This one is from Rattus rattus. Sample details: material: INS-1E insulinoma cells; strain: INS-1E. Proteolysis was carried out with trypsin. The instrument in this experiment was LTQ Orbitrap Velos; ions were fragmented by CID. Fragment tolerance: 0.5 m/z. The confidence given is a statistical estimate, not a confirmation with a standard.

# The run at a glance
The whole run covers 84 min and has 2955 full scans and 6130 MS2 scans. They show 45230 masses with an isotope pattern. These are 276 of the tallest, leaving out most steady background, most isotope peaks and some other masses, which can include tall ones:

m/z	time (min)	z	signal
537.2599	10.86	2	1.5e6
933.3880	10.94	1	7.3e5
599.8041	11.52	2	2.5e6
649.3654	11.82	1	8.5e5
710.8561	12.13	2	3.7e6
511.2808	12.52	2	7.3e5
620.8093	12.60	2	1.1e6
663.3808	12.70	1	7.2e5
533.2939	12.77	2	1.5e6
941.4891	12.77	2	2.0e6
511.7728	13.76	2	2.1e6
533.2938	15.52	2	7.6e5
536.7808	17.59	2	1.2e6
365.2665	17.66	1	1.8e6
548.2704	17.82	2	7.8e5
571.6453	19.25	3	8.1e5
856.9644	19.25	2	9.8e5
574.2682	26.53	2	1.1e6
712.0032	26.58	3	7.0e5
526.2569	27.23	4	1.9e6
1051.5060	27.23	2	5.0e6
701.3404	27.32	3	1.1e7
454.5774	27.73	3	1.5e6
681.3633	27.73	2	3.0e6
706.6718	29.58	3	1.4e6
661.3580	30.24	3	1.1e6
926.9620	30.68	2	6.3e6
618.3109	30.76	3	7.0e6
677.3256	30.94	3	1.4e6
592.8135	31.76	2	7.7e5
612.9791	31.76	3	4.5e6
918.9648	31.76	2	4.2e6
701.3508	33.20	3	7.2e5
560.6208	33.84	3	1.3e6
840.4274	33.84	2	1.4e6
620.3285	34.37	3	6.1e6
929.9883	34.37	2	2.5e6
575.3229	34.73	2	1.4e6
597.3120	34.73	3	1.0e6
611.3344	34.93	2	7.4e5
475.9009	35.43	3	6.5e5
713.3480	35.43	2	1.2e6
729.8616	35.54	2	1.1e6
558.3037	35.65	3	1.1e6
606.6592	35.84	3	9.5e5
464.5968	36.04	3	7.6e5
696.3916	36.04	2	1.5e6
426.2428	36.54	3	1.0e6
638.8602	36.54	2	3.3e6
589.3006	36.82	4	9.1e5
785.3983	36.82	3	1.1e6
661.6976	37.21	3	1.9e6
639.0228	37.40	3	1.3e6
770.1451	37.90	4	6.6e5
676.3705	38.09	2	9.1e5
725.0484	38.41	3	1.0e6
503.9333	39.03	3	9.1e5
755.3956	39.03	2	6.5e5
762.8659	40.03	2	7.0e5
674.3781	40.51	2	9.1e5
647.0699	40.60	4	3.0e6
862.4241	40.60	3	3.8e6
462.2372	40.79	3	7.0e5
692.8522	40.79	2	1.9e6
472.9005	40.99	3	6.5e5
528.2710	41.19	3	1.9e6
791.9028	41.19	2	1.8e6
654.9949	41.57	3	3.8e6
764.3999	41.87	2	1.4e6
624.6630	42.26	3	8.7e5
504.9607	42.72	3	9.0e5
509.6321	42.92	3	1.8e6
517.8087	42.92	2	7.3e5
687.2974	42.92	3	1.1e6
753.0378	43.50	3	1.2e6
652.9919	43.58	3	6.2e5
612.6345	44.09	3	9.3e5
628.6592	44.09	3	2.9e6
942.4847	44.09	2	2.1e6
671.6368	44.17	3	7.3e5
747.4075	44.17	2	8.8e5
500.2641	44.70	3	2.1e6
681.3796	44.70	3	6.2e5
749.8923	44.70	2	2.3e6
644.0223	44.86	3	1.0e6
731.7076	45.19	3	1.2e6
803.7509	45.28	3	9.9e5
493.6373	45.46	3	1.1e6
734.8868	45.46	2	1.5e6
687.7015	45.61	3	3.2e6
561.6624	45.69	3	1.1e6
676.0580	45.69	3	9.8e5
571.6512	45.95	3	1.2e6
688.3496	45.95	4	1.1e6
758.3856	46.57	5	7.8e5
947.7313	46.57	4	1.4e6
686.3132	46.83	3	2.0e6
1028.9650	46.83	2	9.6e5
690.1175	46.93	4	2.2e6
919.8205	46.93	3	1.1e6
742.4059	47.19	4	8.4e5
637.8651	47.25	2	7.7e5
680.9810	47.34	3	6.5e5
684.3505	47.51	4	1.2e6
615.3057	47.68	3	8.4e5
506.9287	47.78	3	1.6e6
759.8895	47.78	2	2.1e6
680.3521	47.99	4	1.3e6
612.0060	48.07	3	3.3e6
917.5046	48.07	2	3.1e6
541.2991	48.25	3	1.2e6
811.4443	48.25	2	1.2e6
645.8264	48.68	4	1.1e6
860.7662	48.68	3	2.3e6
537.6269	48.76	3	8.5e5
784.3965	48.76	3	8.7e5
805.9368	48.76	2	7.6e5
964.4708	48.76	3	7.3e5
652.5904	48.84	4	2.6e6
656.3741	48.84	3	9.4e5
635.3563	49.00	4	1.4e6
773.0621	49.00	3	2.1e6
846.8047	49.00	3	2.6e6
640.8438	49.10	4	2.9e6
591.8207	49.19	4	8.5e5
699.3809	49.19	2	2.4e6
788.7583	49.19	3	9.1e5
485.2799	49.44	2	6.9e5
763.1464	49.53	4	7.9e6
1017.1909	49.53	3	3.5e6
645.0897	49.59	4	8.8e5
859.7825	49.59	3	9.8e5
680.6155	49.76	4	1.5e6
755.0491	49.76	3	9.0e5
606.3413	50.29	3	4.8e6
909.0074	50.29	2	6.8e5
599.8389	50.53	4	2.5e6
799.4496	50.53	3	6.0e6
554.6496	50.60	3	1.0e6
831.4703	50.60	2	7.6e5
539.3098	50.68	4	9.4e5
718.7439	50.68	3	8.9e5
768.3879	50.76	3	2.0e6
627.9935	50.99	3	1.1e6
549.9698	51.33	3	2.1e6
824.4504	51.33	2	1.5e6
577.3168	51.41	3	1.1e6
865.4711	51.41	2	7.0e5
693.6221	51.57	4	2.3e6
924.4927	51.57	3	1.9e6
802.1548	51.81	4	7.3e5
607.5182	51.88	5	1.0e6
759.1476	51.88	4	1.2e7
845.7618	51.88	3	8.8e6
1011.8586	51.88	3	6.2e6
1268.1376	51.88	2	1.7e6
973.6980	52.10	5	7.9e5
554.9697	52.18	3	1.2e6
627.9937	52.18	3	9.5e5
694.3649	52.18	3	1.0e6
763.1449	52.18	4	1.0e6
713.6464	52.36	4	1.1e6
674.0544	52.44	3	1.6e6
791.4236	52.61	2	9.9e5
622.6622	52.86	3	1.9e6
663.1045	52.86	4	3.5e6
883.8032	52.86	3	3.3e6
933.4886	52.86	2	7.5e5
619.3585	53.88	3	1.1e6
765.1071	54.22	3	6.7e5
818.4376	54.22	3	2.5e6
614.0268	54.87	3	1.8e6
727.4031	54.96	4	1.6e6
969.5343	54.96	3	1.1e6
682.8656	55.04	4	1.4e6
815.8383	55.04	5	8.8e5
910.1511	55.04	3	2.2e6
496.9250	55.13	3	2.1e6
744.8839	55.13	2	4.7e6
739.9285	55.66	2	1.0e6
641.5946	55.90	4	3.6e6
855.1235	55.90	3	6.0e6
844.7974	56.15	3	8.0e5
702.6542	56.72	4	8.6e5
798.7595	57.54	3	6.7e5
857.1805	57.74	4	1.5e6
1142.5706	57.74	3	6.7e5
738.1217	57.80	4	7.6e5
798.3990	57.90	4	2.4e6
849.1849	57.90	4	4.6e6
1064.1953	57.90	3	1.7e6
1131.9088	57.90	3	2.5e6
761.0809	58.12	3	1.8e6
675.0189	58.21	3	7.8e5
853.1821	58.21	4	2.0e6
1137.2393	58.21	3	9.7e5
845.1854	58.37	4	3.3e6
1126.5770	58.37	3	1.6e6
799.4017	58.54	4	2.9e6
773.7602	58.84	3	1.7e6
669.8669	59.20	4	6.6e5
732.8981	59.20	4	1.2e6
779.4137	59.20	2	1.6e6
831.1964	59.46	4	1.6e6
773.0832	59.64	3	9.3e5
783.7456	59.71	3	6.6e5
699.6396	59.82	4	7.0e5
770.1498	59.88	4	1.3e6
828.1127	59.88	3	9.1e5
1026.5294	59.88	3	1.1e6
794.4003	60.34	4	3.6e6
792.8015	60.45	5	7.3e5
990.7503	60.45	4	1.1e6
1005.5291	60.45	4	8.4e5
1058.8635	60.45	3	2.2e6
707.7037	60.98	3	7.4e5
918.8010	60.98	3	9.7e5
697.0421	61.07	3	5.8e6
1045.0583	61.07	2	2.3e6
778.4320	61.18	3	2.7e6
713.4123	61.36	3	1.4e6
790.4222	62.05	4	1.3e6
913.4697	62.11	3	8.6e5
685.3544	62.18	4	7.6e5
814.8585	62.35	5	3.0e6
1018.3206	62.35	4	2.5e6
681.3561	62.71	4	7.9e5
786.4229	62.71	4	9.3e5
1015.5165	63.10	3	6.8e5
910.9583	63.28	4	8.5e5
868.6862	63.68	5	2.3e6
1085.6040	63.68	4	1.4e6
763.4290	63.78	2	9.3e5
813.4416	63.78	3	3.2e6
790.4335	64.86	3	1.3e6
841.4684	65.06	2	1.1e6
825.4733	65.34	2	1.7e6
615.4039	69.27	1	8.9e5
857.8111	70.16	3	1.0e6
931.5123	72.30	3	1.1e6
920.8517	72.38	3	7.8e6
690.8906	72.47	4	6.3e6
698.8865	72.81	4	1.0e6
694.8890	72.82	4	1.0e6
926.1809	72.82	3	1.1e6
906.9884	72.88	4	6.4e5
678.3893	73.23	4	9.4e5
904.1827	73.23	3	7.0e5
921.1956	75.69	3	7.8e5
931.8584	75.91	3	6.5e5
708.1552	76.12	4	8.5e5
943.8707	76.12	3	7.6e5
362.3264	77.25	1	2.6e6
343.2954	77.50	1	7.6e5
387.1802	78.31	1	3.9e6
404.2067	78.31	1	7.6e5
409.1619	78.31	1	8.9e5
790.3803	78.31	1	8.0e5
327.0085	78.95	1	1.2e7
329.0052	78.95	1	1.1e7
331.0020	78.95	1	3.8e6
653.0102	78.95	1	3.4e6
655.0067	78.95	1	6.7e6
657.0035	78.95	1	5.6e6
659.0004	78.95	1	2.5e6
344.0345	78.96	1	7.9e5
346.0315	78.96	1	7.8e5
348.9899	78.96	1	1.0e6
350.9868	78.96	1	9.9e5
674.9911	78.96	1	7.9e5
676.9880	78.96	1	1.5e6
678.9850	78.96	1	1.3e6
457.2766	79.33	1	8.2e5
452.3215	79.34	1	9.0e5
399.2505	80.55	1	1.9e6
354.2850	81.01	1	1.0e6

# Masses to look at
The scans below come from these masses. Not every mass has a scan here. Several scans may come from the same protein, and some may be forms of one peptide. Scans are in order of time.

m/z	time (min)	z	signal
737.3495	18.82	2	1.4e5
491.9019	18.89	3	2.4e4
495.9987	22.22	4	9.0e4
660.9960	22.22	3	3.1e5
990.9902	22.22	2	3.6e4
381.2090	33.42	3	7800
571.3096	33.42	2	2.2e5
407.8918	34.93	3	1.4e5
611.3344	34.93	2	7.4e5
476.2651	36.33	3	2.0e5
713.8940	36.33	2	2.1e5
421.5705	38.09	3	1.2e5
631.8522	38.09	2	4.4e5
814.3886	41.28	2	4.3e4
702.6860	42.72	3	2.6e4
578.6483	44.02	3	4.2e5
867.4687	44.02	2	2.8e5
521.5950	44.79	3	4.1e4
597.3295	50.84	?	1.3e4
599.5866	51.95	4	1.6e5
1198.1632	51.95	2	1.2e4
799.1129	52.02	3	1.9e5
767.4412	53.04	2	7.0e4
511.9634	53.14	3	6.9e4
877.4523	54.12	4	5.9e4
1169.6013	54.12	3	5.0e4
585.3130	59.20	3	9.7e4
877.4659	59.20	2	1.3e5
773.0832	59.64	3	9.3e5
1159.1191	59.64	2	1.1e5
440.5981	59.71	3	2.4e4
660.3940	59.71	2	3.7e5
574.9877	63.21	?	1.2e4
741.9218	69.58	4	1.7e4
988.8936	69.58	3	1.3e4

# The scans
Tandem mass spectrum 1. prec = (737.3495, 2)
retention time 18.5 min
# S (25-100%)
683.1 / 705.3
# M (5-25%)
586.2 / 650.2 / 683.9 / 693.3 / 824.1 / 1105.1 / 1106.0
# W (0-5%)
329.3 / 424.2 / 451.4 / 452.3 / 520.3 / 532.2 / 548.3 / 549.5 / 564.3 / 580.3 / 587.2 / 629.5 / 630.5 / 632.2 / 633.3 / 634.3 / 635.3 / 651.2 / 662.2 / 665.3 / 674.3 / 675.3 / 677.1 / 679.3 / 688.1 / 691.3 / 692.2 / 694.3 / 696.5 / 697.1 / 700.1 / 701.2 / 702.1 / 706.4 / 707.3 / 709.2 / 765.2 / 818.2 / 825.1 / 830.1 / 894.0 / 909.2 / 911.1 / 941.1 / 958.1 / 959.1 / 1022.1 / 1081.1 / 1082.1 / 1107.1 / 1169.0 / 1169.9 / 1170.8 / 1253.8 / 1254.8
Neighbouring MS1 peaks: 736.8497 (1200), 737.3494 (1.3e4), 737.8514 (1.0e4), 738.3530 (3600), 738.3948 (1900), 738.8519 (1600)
Peak labels: 824.1 [b4] | 650.2 [y5] | 580.3 [b2] | 825.1 [b4 isotope] | 709.2 [b3] | 765.2 [y6] | 651.2 [y5 isotope]
Proposed sequence: (+304.21)-FQEDQEM(+15.99)AR
Conf.: 90%
Source protein: Ribosome quality control complex subunit TCF25 (Tcf25, A0A8I6ASZ5, Rattus norvegicus)

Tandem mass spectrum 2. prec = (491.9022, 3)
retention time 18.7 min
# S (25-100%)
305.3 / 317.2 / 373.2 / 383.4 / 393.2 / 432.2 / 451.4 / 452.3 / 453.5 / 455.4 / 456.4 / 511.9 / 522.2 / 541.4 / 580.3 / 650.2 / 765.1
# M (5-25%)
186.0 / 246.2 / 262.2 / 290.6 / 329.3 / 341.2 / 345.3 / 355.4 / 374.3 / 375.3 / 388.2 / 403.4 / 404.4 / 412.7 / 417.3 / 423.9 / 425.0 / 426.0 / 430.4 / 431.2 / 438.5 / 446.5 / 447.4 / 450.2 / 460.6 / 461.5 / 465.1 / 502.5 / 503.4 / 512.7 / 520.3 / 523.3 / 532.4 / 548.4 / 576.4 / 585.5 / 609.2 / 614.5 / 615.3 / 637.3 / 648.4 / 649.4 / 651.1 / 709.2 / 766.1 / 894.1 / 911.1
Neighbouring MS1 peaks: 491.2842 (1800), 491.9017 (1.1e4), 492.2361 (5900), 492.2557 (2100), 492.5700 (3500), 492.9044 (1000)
The same neutral mass as scan 1, in a different charge state and at about the same time. Recurring here: scan 1's b2, b3 and y6.
Peak labels: 452.3 [b1] | 650.2 [y5 or b8++] | 522.2 [y4] | 580.3 [b2] | 765.1 [y6] | 541.4 [b6++] | 383.4 [y6++] | 511.9 [y8++] | 393.2 [y3] | 709.2 [b3] | 412.7 [b4++] | 246.2 [y2] | 523.3 [y4 isotope] | 766.1 [y6 isotope]
Proposed sequence: (+304.21)-FQEDQEM(+15.99)AR
Conf.: 99%
Source protein: Ribosome quality control complex subunit TCF25 (Tcf25, A0A8I6ASZ5, Rattus norvegicus)

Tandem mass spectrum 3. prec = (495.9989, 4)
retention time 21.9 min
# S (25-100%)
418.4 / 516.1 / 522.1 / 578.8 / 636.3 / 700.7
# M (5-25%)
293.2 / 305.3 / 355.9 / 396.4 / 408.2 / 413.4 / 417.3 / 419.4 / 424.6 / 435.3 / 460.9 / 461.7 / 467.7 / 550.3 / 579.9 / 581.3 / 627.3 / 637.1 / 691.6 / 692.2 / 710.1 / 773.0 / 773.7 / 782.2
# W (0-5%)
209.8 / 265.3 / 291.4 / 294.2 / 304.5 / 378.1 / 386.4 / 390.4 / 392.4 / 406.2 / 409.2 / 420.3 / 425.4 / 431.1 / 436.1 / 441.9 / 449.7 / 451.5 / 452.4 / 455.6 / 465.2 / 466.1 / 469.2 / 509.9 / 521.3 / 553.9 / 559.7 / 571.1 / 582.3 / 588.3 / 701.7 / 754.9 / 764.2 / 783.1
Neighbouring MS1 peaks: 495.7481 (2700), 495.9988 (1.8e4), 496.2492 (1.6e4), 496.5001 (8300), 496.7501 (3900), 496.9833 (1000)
Peak labels: 636.3 [y8++] | 418.4 [b1] | 522.1 [y10+++] | 578.8 [y7++] | 700.7 [y9++] | 424.6 [y8+++] | 581.3 [b2] | 782.2 [y10++] | 550.3 [y6++] | 467.7 [y9+++] | 419.4 [b1 isotope] | 627.3 [y8-H2O++] | 582.3 [b2 isotope]
Proposed sequence: (+304.21)-IYEDGDDDM(+15.99)K(+304.21)R
Conf.: 99%
Source protein: Calcyclin-binding protein (Cacybp, Q6AYK6, Rattus norvegicus)

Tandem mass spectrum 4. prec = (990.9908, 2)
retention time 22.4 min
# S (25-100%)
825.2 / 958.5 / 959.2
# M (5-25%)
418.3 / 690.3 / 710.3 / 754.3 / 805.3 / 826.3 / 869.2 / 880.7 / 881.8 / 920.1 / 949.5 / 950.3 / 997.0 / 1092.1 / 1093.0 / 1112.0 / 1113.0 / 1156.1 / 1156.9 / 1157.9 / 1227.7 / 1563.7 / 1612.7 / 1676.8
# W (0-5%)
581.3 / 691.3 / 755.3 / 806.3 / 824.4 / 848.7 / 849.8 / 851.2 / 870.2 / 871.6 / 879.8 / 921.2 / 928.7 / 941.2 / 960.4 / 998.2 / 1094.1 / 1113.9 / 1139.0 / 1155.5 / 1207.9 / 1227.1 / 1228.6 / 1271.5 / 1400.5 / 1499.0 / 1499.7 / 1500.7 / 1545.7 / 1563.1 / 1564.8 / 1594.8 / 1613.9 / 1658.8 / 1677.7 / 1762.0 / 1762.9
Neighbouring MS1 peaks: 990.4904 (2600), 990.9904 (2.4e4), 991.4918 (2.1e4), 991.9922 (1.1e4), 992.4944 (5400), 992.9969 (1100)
Peak labels: 825.2 [b4] | 1156.1 [y7] | 869.2 [y4] | 418.3 [b1] | 754.3 [y3] | 826.3 [b4 isotope] | 710.3 [b3] | 1271.5 [y8] | 581.3 [b2] | 870.2 [y4 isotope] | 755.3 [y3 isotope] | 1400.5 [y9]
Proposed sequence: (+304.21)-IYEDGDDDM(+15.99)K(+304.21)R
Conf.: 99%
Source protein: Calcyclin-binding protein (Cacybp, Q6AYK6, Rattus norvegicus)

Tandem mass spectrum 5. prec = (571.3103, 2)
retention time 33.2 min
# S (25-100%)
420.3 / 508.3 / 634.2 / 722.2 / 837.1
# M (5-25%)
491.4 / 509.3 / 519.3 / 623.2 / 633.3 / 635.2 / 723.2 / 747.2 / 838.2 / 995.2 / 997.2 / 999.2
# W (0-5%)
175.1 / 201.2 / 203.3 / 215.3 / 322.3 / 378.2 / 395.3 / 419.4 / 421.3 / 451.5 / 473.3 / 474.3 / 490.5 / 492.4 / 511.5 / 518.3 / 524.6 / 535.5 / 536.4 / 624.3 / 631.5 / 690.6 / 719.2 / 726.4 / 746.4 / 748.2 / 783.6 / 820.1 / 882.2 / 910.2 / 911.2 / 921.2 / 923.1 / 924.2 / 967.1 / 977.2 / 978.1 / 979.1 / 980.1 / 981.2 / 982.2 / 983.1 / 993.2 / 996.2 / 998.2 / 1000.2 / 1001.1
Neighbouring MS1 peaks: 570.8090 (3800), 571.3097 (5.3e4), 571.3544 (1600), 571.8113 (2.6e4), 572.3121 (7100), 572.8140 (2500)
Peak labels: 508.3 [y4] | 634.2 [b3] | 420.3 [b1] | 722.2 [y6] | 509.3 [y4 isotope] | 723.2 [y6 isotope] | 747.2 [b4] | 635.2 [b3 isotope] | 623.2 [y5] | 519.3 [b2] | 421.3 [b1 isotope] | 910.2 [b5] | 748.2 [b4 isotope] | 624.3 [y5 isotope] | 175.1 [y1] | 911.2 [b5 isotope]
Proposed sequence: (+304.21)-DVDLYGR
Conf.: 99%
Source protein: FHF complex subunit HOOK-interacting protein 1B (Fhip1b, Q66H54, Rattus norvegicus)

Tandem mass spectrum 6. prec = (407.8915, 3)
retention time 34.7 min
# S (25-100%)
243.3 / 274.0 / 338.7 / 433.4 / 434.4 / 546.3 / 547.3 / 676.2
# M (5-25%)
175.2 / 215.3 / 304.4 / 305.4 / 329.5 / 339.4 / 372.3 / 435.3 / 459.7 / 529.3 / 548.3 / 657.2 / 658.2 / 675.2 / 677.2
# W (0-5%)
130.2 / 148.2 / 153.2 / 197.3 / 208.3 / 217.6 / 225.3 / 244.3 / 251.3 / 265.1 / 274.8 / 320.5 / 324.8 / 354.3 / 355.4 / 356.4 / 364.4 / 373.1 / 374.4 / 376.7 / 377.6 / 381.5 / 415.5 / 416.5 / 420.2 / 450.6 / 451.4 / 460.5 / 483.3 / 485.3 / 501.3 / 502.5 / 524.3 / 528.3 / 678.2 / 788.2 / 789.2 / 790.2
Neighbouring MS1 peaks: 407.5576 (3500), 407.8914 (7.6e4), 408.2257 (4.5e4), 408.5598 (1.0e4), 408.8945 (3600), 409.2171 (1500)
Peak labels: 546.3 [y4] | 434.4 [b1] | 274.0 [y4++] | 433.4 [y3] | 676.2 [b3] | 675.2 [y5] | 304.4 [y2] | 677.2 [b3 isotope] | 435.3 [b1 isotope] | 459.7 [b5++] | 175.2 [y1]
Proposed sequence: (+304.21)-ELEIEER
Conf.: 99%
Source protein: Eukaryotic translation initiation factor 3 subunit A (Eif3a, Q1JU68, Rattus norvegicus)

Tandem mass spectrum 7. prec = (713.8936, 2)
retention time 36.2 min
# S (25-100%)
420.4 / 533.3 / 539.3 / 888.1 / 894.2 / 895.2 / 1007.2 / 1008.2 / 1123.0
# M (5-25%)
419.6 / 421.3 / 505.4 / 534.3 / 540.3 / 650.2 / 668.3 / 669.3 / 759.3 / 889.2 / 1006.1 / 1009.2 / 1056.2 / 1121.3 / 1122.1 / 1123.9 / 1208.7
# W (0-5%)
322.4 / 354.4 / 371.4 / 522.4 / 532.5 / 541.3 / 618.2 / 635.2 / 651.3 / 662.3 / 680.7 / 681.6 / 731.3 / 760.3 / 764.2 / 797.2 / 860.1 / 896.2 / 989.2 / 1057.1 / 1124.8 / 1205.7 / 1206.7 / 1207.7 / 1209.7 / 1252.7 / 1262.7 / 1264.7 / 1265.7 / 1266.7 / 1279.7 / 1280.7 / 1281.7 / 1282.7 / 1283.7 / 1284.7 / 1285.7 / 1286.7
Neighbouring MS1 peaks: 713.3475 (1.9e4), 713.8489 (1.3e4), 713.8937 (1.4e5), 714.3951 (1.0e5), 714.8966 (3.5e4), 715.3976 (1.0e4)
Peak labels: 420.4 [b1] | 539.3 [y5] | 894.2 [y8] | 1007.2 [y9] | 1008.2 [y9 isotope] | 888.1 [b5] | 533.3 [b2] | 895.2 [y8 isotope] | 668.3 [y6] | 540.3 [y5 isotope] | 759.3 [b4] | 421.3 [b1 isotope] | 889.2 [b5 isotope] | 669.3 [y6 isotope] | 534.3 [b2 isotope] | 650.2 [y6-H2O] | 1252.7 [b9] | 760.3 [b4 isotope] | 797.2 [y7] | 731.3 [a4]
Proposed sequence: (+304.21)-DLPEEPAPVR
Conf.: 99%
Source protein: Leucine-rich PPR motif-containing protein, mitochondrial (Lrpprc, Q5SGE0, Rattus norvegicus)

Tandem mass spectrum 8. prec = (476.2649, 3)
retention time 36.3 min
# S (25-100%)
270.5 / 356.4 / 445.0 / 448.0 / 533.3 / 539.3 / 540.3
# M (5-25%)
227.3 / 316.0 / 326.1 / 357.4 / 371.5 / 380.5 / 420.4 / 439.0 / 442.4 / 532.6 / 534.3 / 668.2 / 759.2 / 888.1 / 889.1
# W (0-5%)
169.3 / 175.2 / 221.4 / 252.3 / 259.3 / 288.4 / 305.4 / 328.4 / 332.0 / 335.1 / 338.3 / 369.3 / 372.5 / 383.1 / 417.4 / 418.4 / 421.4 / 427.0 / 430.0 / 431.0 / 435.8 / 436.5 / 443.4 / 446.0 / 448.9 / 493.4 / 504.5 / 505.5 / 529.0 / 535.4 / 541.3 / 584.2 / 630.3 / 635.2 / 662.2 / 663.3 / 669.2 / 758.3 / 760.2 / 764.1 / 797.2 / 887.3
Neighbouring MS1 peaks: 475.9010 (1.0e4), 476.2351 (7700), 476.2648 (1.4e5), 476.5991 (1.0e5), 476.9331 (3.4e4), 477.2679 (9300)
The same neutral mass as scan 7, at another charge and at about the same time. Recurring here: scan 7's b1, b2, b4, y5 and y6.
Peak labels: 539.3 [y5] | 533.3 [b2] | 445.0 [b5++] | 448.0 [y8++] | 270.5 [y5++] | 540.3 [y5 isotope] | 439.0 [y8-H2O++] | 759.2 [b4] | 534.3 [b2 isotope] | 380.5 [b4++] | 420.4 [b1] | 316.0 [b3++] | 668.2 [y6] | 442.4 [y4] | 760.2 [b4 isotope] | 493.4 [b6++] | 435.8 [b5-H2O++] | 529.0 [b7++] | 669.2 [y6 isotope] | 504.5 [y9++] | 443.4 [y4 isotope] | 421.4 [b1 isotope]
Proposed sequence: (+304.21)-DLPEEPAPVR
Conf.: 99%
Source protein: Leucine-rich PPR motif-containing protein, mitochondrial (Lrpprc, Q5SGE0, Rattus norvegicus)

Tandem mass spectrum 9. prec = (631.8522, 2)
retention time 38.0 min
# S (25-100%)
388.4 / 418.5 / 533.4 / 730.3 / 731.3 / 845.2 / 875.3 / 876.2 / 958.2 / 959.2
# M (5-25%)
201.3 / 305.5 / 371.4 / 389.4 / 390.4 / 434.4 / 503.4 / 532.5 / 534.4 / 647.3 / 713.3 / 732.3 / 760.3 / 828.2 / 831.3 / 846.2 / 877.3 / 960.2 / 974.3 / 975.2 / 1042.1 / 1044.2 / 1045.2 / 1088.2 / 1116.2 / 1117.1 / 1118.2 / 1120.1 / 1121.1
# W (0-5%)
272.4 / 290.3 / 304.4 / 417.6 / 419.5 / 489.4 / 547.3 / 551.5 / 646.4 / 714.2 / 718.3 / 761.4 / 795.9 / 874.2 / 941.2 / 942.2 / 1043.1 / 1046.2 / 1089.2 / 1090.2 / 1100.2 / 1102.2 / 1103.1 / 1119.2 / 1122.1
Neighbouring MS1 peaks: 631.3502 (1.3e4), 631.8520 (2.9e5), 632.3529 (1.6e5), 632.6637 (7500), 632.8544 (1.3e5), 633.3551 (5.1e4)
Peak labels: 730.3 [y6] | 533.4 [b2] | 875.3 [b5] | 388.4 [y3] | 845.2 [y7] | 731.3 [y6 isotope] | 418.5 [b1] | 876.2 [b5 isotope] | 846.2 [y7 isotope] | 534.4 [b2 isotope] | 389.4 [y3 isotope] | 713.3 [y6-NH3] | 503.4 [y4] | 760.3 [b4] | 647.3 [b3] | 419.5 [b1 isotope] | 761.4 [b4 isotope] | 714.2 [y6-NH3 isotope]
Proposed sequence: (+304.21)-IDNLDVNR
Conf.: 99%
Source protein: PC4 and SFRS1-interacting protein (Psip1, Q812D1, Rattus norvegicus)

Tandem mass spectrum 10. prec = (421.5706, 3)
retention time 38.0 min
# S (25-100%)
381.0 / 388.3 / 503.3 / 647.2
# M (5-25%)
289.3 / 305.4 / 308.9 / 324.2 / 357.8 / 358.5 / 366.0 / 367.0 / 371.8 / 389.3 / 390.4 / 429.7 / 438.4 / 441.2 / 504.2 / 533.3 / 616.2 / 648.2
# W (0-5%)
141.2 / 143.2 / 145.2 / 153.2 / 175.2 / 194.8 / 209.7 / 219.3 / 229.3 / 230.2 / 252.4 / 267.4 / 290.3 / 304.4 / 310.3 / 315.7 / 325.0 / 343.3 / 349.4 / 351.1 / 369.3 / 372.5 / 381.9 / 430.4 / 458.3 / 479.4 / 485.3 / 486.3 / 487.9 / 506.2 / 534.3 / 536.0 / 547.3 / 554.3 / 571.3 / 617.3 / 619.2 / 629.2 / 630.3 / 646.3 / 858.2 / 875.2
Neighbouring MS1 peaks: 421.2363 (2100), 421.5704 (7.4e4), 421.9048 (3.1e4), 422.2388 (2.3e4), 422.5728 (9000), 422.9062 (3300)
Peak labels: 503.3 [y4] | 381.0 [b4++] | 647.2 [b3] | 388.3 [y3] | 504.2 [y4 isotope] | 438.4 [b5++] | 648.2 [b3 isotope] | 289.3 [y2] | 533.3 [b2] | 308.9 [y5++] | 324.2 [b3++] | 429.7 [b5-H2O++ or b5-NH3++] | 389.3 [y3 isotope] | 616.2 [y5] | 487.9 [b6++] | 252.4 [y4++] | 534.3 [b2 isotope] | 617.3 [y5 isotope]
Proposed sequence: (+304.21)-DINLDVNR
Conf.: 65%
Competing matches: (+304.21)-IDNLDVNR [20%]
More than one sequence is compatible with the scan.

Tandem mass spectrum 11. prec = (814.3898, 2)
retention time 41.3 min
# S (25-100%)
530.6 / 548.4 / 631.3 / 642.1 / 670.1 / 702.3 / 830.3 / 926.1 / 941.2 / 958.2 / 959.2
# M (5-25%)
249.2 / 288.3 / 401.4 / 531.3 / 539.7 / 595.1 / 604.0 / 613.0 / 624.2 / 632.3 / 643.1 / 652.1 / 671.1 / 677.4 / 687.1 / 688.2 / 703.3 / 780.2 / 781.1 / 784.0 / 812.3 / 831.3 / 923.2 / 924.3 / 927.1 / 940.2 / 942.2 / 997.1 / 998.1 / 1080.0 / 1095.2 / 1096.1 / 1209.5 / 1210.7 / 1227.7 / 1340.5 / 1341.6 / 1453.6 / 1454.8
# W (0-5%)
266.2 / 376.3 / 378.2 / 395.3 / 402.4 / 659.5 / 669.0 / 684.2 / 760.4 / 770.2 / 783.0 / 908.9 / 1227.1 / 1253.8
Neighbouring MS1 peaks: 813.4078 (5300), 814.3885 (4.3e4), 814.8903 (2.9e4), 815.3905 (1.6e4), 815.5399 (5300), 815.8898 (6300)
Peak labels: no assignments
Proposed sequence: not identified

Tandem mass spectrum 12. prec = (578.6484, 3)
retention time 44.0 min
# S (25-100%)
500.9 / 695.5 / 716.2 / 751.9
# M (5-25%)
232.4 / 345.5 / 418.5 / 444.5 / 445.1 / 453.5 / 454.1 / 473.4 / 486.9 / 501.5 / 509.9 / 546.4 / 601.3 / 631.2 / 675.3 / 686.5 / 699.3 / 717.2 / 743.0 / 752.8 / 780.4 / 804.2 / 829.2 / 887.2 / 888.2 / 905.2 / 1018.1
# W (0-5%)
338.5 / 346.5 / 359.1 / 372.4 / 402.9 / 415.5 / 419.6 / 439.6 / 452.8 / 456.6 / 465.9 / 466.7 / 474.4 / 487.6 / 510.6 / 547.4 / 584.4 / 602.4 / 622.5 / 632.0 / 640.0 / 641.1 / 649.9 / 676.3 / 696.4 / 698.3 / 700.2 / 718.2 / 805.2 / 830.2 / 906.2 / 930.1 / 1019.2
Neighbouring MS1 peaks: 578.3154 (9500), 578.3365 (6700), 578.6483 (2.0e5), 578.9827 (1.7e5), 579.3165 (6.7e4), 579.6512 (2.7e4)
Peak labels: 751.9 [b10++] | 716.2 [y6] | 695.5 [b9++] | 500.9 [b6-H2O++] | 453.5 [b5++] | 546.4 [b2] | 717.2 [y6 isotope] | 473.4 [y4] | 418.5 [b1] | 601.3 [y5] | 804.2 [b4] | 829.2 [y7] | 780.4 [b11++] | 675.3 [b3] | 509.9 [b6++] | 602.4 [y5 isotope] | 830.2 [y7 isotope] | 805.2 [b4 isotope] | 547.4 [b2 isotope] | 465.9 [y8++] | 474.4 [y4 isotope] | 676.3 [b3 isotope] | 419.6 [b1 isotope]
Proposed sequence: (+304.21)-LQEETLDQQLGR
Conf.: 99%
Source protein: NPC intracellular cholesterol transporter 1 (Npc1, G3V7K5, Rattus norvegicus)

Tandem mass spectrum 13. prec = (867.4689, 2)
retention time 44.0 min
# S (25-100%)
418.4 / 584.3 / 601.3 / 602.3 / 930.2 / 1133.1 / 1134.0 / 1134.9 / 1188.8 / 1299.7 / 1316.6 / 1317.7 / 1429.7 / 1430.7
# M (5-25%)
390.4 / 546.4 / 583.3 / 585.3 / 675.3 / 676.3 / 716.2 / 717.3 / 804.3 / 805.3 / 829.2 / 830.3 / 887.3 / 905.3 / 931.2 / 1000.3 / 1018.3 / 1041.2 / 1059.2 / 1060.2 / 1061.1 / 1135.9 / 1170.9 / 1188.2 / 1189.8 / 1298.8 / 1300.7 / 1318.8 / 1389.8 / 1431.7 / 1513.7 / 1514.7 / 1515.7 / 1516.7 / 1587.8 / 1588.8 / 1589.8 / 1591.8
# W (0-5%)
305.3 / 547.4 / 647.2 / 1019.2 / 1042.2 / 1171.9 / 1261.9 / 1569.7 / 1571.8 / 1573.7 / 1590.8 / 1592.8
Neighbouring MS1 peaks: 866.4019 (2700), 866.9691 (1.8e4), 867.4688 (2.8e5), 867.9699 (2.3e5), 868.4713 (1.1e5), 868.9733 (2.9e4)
The same neutral mass as scan 12, at another charge and at about the same time. Recurring here: that scan's b1, b2, b3, b4, y5, y6 and y7.
Peak labels: 601.3 [y5] | 1316.6 [y11] | 418.4 [b1] | 584.3 [y5-NH3] | 930.2 [y8] | 1188.8 [y10] | 602.3 [y5 isotope] | 1317.7 [y11 isotope] | 716.2 [y6] | 583.3 [y5-H2O] | 804.3 [b4] | 675.3 [b3] | 546.4 [b2] | 1189.8 [y10 isotope] | 931.2 [y8 isotope] | 829.2 [y7] | 905.3 [b5] | 805.3 [b4 isotope] | 390.4 [a1] | 887.3 [b5-H2O] | 585.3 [y5-NH3 isotope] | 717.3 [y6 isotope] | 830.3 [y7 isotope] | 676.3 [b3 isotope] | 1389.8 [b9] | 647.2 [a3] | 547.4 [b2 isotope]
Proposed sequence: (+304.21)-LQEETLDQQLGR
Conf.: 99%
Source protein: NPC intracellular cholesterol transporter 1 (Npc1, G3V7K5, Rattus norvegicus)

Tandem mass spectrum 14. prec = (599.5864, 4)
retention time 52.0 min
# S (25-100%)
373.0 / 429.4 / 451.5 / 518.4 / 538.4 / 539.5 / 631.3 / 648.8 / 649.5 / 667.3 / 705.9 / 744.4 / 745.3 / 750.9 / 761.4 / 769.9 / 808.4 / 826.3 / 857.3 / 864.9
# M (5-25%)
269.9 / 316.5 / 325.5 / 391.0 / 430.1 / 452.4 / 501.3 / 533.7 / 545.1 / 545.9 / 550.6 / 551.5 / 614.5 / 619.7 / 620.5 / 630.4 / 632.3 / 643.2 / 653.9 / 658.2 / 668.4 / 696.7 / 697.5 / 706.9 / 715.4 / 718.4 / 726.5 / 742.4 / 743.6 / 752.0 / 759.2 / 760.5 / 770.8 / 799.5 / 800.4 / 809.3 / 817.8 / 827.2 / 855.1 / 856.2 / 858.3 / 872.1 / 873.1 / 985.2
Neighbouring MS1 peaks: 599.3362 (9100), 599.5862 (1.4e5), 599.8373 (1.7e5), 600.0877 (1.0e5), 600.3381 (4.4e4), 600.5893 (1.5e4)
Peak labels: 744.4 [b5] | 538.4 [y2] | 769.9 [y11++] | 808.4 [b13++] | 631.3 [b4] | 667.3 [y3] | 705.9 [y10++] | 451.5 [y1] | 750.9 [b12++] | 826.3 [y12++] | 539.5 [y2 isotope] | 745.3 [b5 isotope] | 864.9 [b14++] | 518.4 [b3] | 648.8 [y9++] | 668.4 [y3 isotope] | 799.5 [b13-H2O++] | 550.6 [b8++] | 632.3 [b4 isotope] | 658.2 [b10++] | 715.4 [b11++] | 452.4 [y1 isotope] | 726.5 [b5-H2O] | 501.3 [b3-NH3] | 269.9 [y2++]
Proposed sequence: (+304.21)-AAALLLQNDTNADIESK(+304.21)
Conf.: 99%
Source protein: Ankyrin-3 (Ank3, O70511, Rattus norvegicus)

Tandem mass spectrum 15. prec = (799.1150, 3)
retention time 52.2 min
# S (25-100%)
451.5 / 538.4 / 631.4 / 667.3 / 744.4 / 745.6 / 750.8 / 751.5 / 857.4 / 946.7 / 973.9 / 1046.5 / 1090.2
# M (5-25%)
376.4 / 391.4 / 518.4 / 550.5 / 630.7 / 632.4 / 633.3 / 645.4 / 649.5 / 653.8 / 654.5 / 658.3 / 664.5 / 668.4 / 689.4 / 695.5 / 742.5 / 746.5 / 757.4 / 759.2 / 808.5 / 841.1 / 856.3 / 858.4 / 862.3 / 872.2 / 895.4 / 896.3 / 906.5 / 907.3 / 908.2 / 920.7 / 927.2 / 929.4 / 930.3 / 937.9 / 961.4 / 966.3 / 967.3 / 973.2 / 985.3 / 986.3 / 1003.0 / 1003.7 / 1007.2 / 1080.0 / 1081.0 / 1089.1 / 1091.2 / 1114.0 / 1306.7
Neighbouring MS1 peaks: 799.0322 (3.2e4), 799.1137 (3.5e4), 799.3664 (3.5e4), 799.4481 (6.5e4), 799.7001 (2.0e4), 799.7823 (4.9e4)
Same neutral mass as scan 14, in a different charge state and at about the same time. The peaks in common include that scan's b4, b5, b8++, b10++, b12++, b13++, y2 and y3.
Peak labels: 744.4 [b5] | 750.8 [b12++] | 667.3 [y3] | 538.4 [y2] | 745.6 [b5 isotope] | 857.4 [b6] | 631.4 [b4] | 973.2 [b16++] | 895.4 [y5] | 858.4 [b6 isotope] | 808.5 [b13++] | 668.4 [y3 isotope] | 896.3 [y5 isotope] | 658.3 [b10++] | 966.3 [y6 or y15-H2O++] | 632.4 [b4 isotope] | 550.5 [b8++] | 929.4 [b15++] | 920.7 [b15-H2O++] | 518.4 [b3]
Proposed sequence: (+304.21)-AAALLLQNDTNADIESK(+304.21)
Conf.: 99%
Source protein: Ankyrin-3 (Ank3, O70511, Rattus norvegicus)

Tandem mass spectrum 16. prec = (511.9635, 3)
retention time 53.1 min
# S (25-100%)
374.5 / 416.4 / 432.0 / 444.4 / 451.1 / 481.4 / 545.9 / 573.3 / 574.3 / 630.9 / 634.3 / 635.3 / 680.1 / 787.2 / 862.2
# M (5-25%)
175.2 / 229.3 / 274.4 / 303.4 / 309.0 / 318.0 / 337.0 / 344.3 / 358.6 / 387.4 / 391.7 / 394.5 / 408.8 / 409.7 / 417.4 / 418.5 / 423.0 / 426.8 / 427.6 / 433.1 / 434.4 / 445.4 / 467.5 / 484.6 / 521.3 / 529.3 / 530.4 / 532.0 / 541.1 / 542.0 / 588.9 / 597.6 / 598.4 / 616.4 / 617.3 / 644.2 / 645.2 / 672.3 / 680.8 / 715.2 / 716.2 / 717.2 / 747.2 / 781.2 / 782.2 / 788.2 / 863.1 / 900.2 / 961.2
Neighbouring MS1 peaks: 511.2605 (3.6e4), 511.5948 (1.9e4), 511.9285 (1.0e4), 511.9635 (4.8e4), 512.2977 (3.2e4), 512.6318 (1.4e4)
Peak labels: 444.4 [y4] | 634.3 [b3] | 481.4 [b6++] | 573.3 [y5] | 545.9 [b7++] | 451.1 [y8++] | 862.2 [b5] | 787.2 [y7] | 630.9 [b9++] | 432.0 [b5++] | 635.3 [b3 isotope] | 747.2 [b4] | 672.3 [y6] | 445.4 [y4 isotope] | 175.2 [y1] | 680.8 [b10++] | 863.1 [b5 isotope] | 788.2 [y7 isotope] | 394.5 [y7++] | 521.3 [b2]
Proposed sequence: (+304.21)-ESIIDVEGIVR
Conf.: 99%
Source protein: Aspartate--tRNA ligase, cytoplasmic (Dars1, P15178, Rattus norvegicus)

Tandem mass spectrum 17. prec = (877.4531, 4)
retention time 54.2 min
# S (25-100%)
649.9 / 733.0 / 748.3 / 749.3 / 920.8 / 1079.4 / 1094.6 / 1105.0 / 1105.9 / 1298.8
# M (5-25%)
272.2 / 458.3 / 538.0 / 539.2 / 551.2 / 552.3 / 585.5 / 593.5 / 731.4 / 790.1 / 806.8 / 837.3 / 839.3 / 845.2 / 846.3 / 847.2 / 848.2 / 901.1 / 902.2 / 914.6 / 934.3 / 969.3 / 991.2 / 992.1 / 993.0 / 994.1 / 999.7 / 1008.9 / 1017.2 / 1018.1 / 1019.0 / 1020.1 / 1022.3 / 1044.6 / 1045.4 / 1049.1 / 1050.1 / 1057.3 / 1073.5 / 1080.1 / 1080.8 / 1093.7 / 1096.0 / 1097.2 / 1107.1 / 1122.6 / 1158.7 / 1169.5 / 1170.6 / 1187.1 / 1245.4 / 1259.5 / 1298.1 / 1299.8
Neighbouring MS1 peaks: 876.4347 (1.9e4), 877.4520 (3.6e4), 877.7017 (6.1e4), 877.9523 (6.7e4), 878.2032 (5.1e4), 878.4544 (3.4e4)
Peak labels: 748.3 [b4] | 1105.0 [y25++] | 749.3 [b4 isotope] | 1094.6 [b19++] | 733.0 [y7] | 649.9 [b10++] | 992.1 [y23++] | 847.2 [y9] | 845.2 [b5] | 790.1 [y8] | 1044.6 [b18++] | 991.2 [y11] | 902.2 [b6] | 1169.5 [y26++ or b9] | 1122.6 [b20++] | 1008.9 [b17++] | 846.3 [b5 isotope] | 848.2 [y9 isotope] | 934.3 [y10]
Proposed sequence: (+42.01)-ASDK(+304.21)PGPGLEPQPVALLAVGAGGSGSGGGAM(+15.99)GEPR
Conf.: 99%
Source protein: Neurobeachin (Nbea, A0A8I6AP41, Rattus norvegicus)

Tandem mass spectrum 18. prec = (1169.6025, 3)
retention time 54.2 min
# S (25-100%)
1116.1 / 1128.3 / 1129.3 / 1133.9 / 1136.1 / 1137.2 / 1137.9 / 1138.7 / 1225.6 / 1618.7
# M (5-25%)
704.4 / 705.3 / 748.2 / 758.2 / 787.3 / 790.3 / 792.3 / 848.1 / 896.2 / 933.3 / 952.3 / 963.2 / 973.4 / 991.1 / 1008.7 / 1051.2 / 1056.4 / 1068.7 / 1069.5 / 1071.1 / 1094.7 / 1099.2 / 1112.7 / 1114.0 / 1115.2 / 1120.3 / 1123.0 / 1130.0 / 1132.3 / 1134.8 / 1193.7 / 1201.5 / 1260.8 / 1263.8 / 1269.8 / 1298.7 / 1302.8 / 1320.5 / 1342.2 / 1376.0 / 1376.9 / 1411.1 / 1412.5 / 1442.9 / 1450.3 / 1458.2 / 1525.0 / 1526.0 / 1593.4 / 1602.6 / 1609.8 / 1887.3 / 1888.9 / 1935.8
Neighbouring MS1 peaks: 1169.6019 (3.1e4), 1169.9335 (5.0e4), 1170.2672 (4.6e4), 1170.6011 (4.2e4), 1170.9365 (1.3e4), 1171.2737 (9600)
The same neutral mass as scan 17, at another charge and at about the same time. The peaks in common include that scan's b4, b20++ and y8.
Peak labels: 1618.7 [b33++] | 1298.7 [b10] | 748.2 [b4] | 1320.5 [y16] | 896.2 [b15++] | 1525.0 [b31++] | 973.4 [y11-H2O] | 1056.4 [b8 or y24++] | 1123.0 [b20++] | 1442.9 [b30-H2O++] | 790.3 [y8]
Proposed sequence: (+42.01)-ASDK(+304.21)PGPGLEPQPVALLAVGAGGSGSGGGAM(+15.99)GEPR
Conf.: 90%
Source protein: Neurobeachin (Nbea, A0A8I6AP41, Rattus norvegicus)

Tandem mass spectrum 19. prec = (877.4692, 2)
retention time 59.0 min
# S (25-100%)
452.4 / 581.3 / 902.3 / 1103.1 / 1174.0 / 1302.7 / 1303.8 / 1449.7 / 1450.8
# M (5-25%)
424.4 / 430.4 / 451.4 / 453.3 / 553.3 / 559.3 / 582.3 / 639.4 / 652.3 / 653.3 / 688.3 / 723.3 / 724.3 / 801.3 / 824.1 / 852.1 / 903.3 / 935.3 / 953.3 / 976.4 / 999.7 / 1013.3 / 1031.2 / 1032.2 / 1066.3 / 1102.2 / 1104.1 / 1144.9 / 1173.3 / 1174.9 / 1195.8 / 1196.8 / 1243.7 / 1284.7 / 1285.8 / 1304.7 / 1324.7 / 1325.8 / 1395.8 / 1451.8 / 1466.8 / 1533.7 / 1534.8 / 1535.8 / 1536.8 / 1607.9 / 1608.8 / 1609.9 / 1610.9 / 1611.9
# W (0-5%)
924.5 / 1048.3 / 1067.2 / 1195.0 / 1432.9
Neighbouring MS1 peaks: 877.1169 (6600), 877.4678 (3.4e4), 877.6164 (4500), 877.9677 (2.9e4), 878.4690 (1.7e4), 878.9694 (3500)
Peak labels: 1302.7 [y12] | 1174.0 [y11] | 581.3 [b2] | 902.3 [y8] | 452.4 [b1] | 1303.8 [y12 isotope] | 652.3 [b3] | 1174.9 [y11 isotope] | 723.3 [b4] | 430.4 [y4] | 559.3 [y5] | 852.1 [b5] | 903.3 [y8 isotope] | 801.3 [y7] | 1324.7 [b9] | 424.4 [a1] | 1284.7 [y12-H2O] | 688.3 [y6] | 553.3 [a2] | 582.3 [b2 isotope] | 953.3 [b6] | 1395.8 [b10] | 1285.8 [y12-H2O isotope] | 653.3 [b3 isotope] | 1466.8 [b11] | 724.3 [b4 isotope] | 453.3 [b1 isotope] | 1325.8 [b9 isotope]
Proposed sequence: (+304.21)-FEAAETLEEAALR
Conf.: 99%
Source protein: Kinesin light chain 1 (Klc1, P37285, Rattus norvegicus)

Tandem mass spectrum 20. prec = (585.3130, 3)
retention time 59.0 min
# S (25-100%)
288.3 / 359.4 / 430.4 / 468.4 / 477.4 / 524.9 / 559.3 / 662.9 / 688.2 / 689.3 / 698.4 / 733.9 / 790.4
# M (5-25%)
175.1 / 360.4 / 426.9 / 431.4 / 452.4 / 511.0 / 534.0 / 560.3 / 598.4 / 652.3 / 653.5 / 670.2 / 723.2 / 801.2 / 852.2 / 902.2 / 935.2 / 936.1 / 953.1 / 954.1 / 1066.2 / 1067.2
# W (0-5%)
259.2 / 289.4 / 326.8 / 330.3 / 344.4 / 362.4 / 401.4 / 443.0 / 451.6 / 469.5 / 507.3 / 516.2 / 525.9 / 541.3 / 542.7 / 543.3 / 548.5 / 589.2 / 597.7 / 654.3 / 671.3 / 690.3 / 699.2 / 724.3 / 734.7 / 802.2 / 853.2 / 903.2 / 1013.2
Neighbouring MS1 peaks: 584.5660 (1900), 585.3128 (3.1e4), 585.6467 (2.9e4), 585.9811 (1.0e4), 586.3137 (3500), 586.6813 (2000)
Same neutral mass as scan 19, at another charge and at about the same time. Recurring here: scan 19's b3, b4, b5, y4, y5, y6 and y7.
Peak labels: 698.4 [b10++] | 688.2 [y6] | 524.9 [b7-H2O++] | 733.9 [b11++] | 662.9 [b9++] | 790.4 [b12++] | 359.4 [y3] | 559.3 [y5] | 468.4 [b6-H2O++] | 689.3 [y6 isotope] | 288.3 [y2] | 477.4 [b6++] | 430.4 [y4] | 598.4 [b8++] | 534.0 [b7++] | 852.2 [b5] | 652.3 [b3] | 801.2 [y7] | 723.2 [b4] | 670.2 [y6-H2O] | 1066.2 [b7] | 560.3 [y5 isotope] | 360.4 [y3 isotope] | 431.4 [y4 isotope] | 175.1 [y1] | 1067.2 [b7 isotope] | 853.2 [b5 isotope] | 802.2 [y7 isotope] | 724.3 [b4 isotope] | 451.6 [y8++] | 516.2 [y9++] | 401.4 [y7++]
Proposed sequence: (+304.21)-FEAAETLEEAALR
Conf.: 99%
Source protein: Kinesin light chain 1 (Klc1, P37285, Rattus norvegicus)

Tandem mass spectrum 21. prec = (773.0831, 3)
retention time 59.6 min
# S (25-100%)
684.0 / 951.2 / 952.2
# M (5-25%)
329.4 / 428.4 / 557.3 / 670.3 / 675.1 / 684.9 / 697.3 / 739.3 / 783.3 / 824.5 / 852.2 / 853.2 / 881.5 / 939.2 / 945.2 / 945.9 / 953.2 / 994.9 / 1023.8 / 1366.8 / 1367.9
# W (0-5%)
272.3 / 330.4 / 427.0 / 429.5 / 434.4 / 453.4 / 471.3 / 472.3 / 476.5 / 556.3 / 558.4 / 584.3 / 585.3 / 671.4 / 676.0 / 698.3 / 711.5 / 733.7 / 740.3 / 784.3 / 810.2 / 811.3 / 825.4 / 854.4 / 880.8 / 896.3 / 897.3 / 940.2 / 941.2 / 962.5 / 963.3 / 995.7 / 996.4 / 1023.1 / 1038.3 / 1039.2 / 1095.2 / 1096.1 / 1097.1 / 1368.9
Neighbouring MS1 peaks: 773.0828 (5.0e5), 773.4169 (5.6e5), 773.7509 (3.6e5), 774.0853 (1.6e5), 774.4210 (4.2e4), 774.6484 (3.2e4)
Peak labels: 684.0 [y13++] | 951.2 [b5] | 952.2 [b5 isotope] | 994.9 [b15++] | 670.3 [y6] | 852.2 [b4] | 824.5 [b12++ or a4] | 1366.8 [y13] | 945.9 [b14++] | 557.3 [y5] | 1023.8 [b16++] | 329.4 [y3] | 1367.9 [y13 isotope] | 428.4 [y4] | 783.3 [y7] | 853.2 [b4 isotope] | 739.3 [b3] | 671.4 [y6 isotope] | 558.4 [y5 isotope] | 740.3 [b3 isotope] | 784.3 [y7 isotope] | 429.5 [y4 isotope]
Proposed sequence: (+304.21)-ESW(+31.99)LVPGSNDLLLEVGPR
Conf.: 85%
Source protein: Phosphoribosylformylglycinamidine synthase (Pfas, D4AB17, Rattus norvegicus)

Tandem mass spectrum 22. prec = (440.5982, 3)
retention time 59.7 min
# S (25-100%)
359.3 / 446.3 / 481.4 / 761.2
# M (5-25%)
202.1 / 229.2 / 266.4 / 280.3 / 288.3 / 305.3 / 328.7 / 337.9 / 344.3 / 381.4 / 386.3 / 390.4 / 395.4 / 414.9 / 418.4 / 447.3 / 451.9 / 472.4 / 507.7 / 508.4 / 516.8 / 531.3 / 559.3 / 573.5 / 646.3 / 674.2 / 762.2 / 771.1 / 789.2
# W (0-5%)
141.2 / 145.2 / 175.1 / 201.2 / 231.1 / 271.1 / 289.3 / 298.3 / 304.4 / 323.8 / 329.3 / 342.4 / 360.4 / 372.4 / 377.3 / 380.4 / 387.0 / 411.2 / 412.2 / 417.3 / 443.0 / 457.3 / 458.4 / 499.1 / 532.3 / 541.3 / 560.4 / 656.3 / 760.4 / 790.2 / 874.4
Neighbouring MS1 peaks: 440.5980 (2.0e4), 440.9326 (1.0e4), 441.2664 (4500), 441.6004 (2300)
Peak labels: 446.3 [y4] | 761.2 [b4] | 481.4 [b6++] | 359.3 [y3] | 381.4 [b4++] | 418.4 [b1] | 531.3 [b2] | 447.3 [y4 isotope] | 472.4 [b6-H2O++] | 507.7 [b7-H2O++] | 288.3 [y2] | 559.3 [y5] | 762.2 [b4 isotope] | 395.4 [y7++] | 451.9 [y8++] | 390.4 [a1] | 646.3 [b3] | 674.2 [y6] | 280.3 [y5++] | 360.4 [y3 isotope] | 560.4 [y5 isotope] | 874.4 [b5] | 175.1 [y1] | 532.3 [b2 isotope]
Proposed sequence: (+304.21)-LLDDLSALR
Conf.: 99%
Source protein: Nuclear mitotic apparatus protein 1 (Numa1, F1LW91, Rattus norvegicus)

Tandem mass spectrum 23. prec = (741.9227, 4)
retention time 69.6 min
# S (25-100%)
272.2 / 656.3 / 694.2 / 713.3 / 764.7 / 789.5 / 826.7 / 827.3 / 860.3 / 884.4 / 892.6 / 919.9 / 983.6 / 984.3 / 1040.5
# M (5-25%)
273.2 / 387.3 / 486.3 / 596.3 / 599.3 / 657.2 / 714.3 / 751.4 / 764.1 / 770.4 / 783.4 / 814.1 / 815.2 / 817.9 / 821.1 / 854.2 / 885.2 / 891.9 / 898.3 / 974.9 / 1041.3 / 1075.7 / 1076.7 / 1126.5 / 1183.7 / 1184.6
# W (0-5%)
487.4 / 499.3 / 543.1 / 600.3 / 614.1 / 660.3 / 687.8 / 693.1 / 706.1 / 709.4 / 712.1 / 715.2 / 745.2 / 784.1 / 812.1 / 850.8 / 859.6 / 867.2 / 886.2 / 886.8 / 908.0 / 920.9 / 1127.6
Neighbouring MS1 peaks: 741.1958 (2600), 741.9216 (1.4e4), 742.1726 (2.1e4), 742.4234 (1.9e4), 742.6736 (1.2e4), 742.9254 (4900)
Peak labels: 827.3 [b12++] | 984.3 [b15++] | 272.2 [y2] | 713.3 [y7 or y14++] | 884.4 [b13++] | 1040.5 [b16++] | 656.3 [y6] | 919.9 [b14++] | 814.1 [y8] | 486.3 [y4] | 1183.7 [b20++] | 599.3 [y5] | 387.3 [y3] | 770.4 [b11++ or y15++] | 1126.5 [y11] | 815.2 [y8 isotope] | 657.2 [y6 isotope] | 600.3 [y5 isotope] | 487.4 [y4 isotope] | 1127.6 [y11 isotope] | 660.3 [b3]
Proposed sequence: (+304.21)-ELIPAEEALRLLDAQLATGGIVDPR
Conf.: 99%
Source protein: Plectin (Plec, P30427, Rattus norvegicus)

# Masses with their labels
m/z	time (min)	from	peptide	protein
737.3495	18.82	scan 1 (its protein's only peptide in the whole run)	(+304.21)-FQEDQEM(+15.99)AR	Tcf25 (rests on one peptide)
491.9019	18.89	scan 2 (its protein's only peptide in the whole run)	(+304.21)-FQEDQEM(+15.99)AR	Tcf25 (rests on one peptide)
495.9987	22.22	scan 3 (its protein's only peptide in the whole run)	(+304.21)-IYEDGDDDM(+15.99)K(+304.21)R	Cacybp (rests on one peptide)
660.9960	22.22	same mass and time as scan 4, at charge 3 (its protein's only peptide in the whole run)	(+304.21)-IYEDGDDDM(+15.99)K(+304.21)R	Cacybp (rests on one peptide)
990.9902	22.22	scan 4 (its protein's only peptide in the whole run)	(+304.21)-IYEDGDDDM(+15.99)K(+304.21)R	Cacybp (rests on one peptide)
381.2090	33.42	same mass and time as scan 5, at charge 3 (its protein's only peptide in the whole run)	(+304.21)-DVDLYGR	Fhip1b (rests on one peptide)
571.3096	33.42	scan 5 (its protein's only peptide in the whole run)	(+304.21)-DVDLYGR	Fhip1b (rests on one peptide)
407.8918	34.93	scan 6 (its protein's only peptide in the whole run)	(+304.21)-ELEIEER	Eif3a (rests on one peptide)
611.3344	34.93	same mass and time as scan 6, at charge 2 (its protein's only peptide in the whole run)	(+304.21)-ELEIEER	Eif3a (rests on one peptide)
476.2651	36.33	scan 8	(+304.21)-DLPEEPAPVR	Lrpprc
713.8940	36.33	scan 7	(+304.21)-DLPEEPAPVR	Lrpprc
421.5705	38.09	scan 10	(+304.21)-DINLDVNR (uncertain)	-
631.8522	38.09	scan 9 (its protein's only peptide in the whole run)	(+304.21)-IDNLDVNR	Psip1 (rests on one peptide)
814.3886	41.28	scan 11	unlabelled	-
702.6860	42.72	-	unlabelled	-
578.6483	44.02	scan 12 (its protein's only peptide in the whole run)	(+304.21)-LQEETLDQQLGR	Npc1 (rests on one peptide)
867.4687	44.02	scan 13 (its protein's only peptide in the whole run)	(+304.21)-LQEETLDQQLGR	Npc1 (rests on one peptide)
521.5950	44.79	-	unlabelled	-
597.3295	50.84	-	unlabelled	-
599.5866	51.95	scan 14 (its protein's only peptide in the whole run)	(+304.21)-AAALLLQNDTNADIESK(+304.21)	Ank3 (rests on one peptide)
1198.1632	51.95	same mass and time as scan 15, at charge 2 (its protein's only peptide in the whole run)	(+304.21)-AAALLLQNDTNADIESK(+304.21)	Ank3 (rests on one peptide)
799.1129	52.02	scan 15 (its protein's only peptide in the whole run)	(+304.21)-AAALLLQNDTNADIESK(+304.21)	Ank3 (rests on one peptide)
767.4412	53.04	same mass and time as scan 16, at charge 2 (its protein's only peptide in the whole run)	(+304.21)-ESIIDVEGIVR	Dars1 (rests on one peptide)
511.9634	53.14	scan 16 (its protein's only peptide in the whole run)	(+304.21)-ESIIDVEGIVR	Dars1 (rests on one peptide)
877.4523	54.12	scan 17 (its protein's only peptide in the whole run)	(+42.01)-ASDK(+304.21)PGPGLEPQPVALLAVGAGGSGSGGGAM(+15.99)GEPR	Nbea (rests on one peptide)
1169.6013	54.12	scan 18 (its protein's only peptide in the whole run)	(+42.01)-ASDK(+304.21)PGPGLEPQPVALLAVGAGGSGSGGGAM(+15.99)GEPR	Nbea (rests on one peptide)
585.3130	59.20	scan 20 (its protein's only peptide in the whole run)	(+304.21)-FEAAETLEEAALR	Klc1 (rests on one peptide)
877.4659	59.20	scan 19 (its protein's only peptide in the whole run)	(+304.21)-FEAAETLEEAALR	Klc1 (rests on one peptide)
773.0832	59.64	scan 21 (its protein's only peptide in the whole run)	(+304.21)-ESW(+31.99)LVPGSNDLLLEVGPR	Pfas (rests on one peptide)
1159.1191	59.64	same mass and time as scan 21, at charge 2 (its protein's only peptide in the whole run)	(+304.21)-ESW(+31.99)LVPGSNDLLLEVGPR	Pfas (rests on one peptide)
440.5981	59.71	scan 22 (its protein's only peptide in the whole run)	(+304.21)-LLDDLSALR	Numa1 (rests on one peptide)
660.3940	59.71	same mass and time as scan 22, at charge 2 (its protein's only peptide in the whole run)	(+304.21)-LLDDLSALR	Numa1 (rests on one peptide)
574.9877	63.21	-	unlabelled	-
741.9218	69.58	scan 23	(+304.21)-ELIPAEEALRLLDAQLATGGIVDPR	Plec
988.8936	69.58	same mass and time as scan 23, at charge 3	(+304.21)-ELIPAEEALRLLDAQLATGGIVDPR	Plec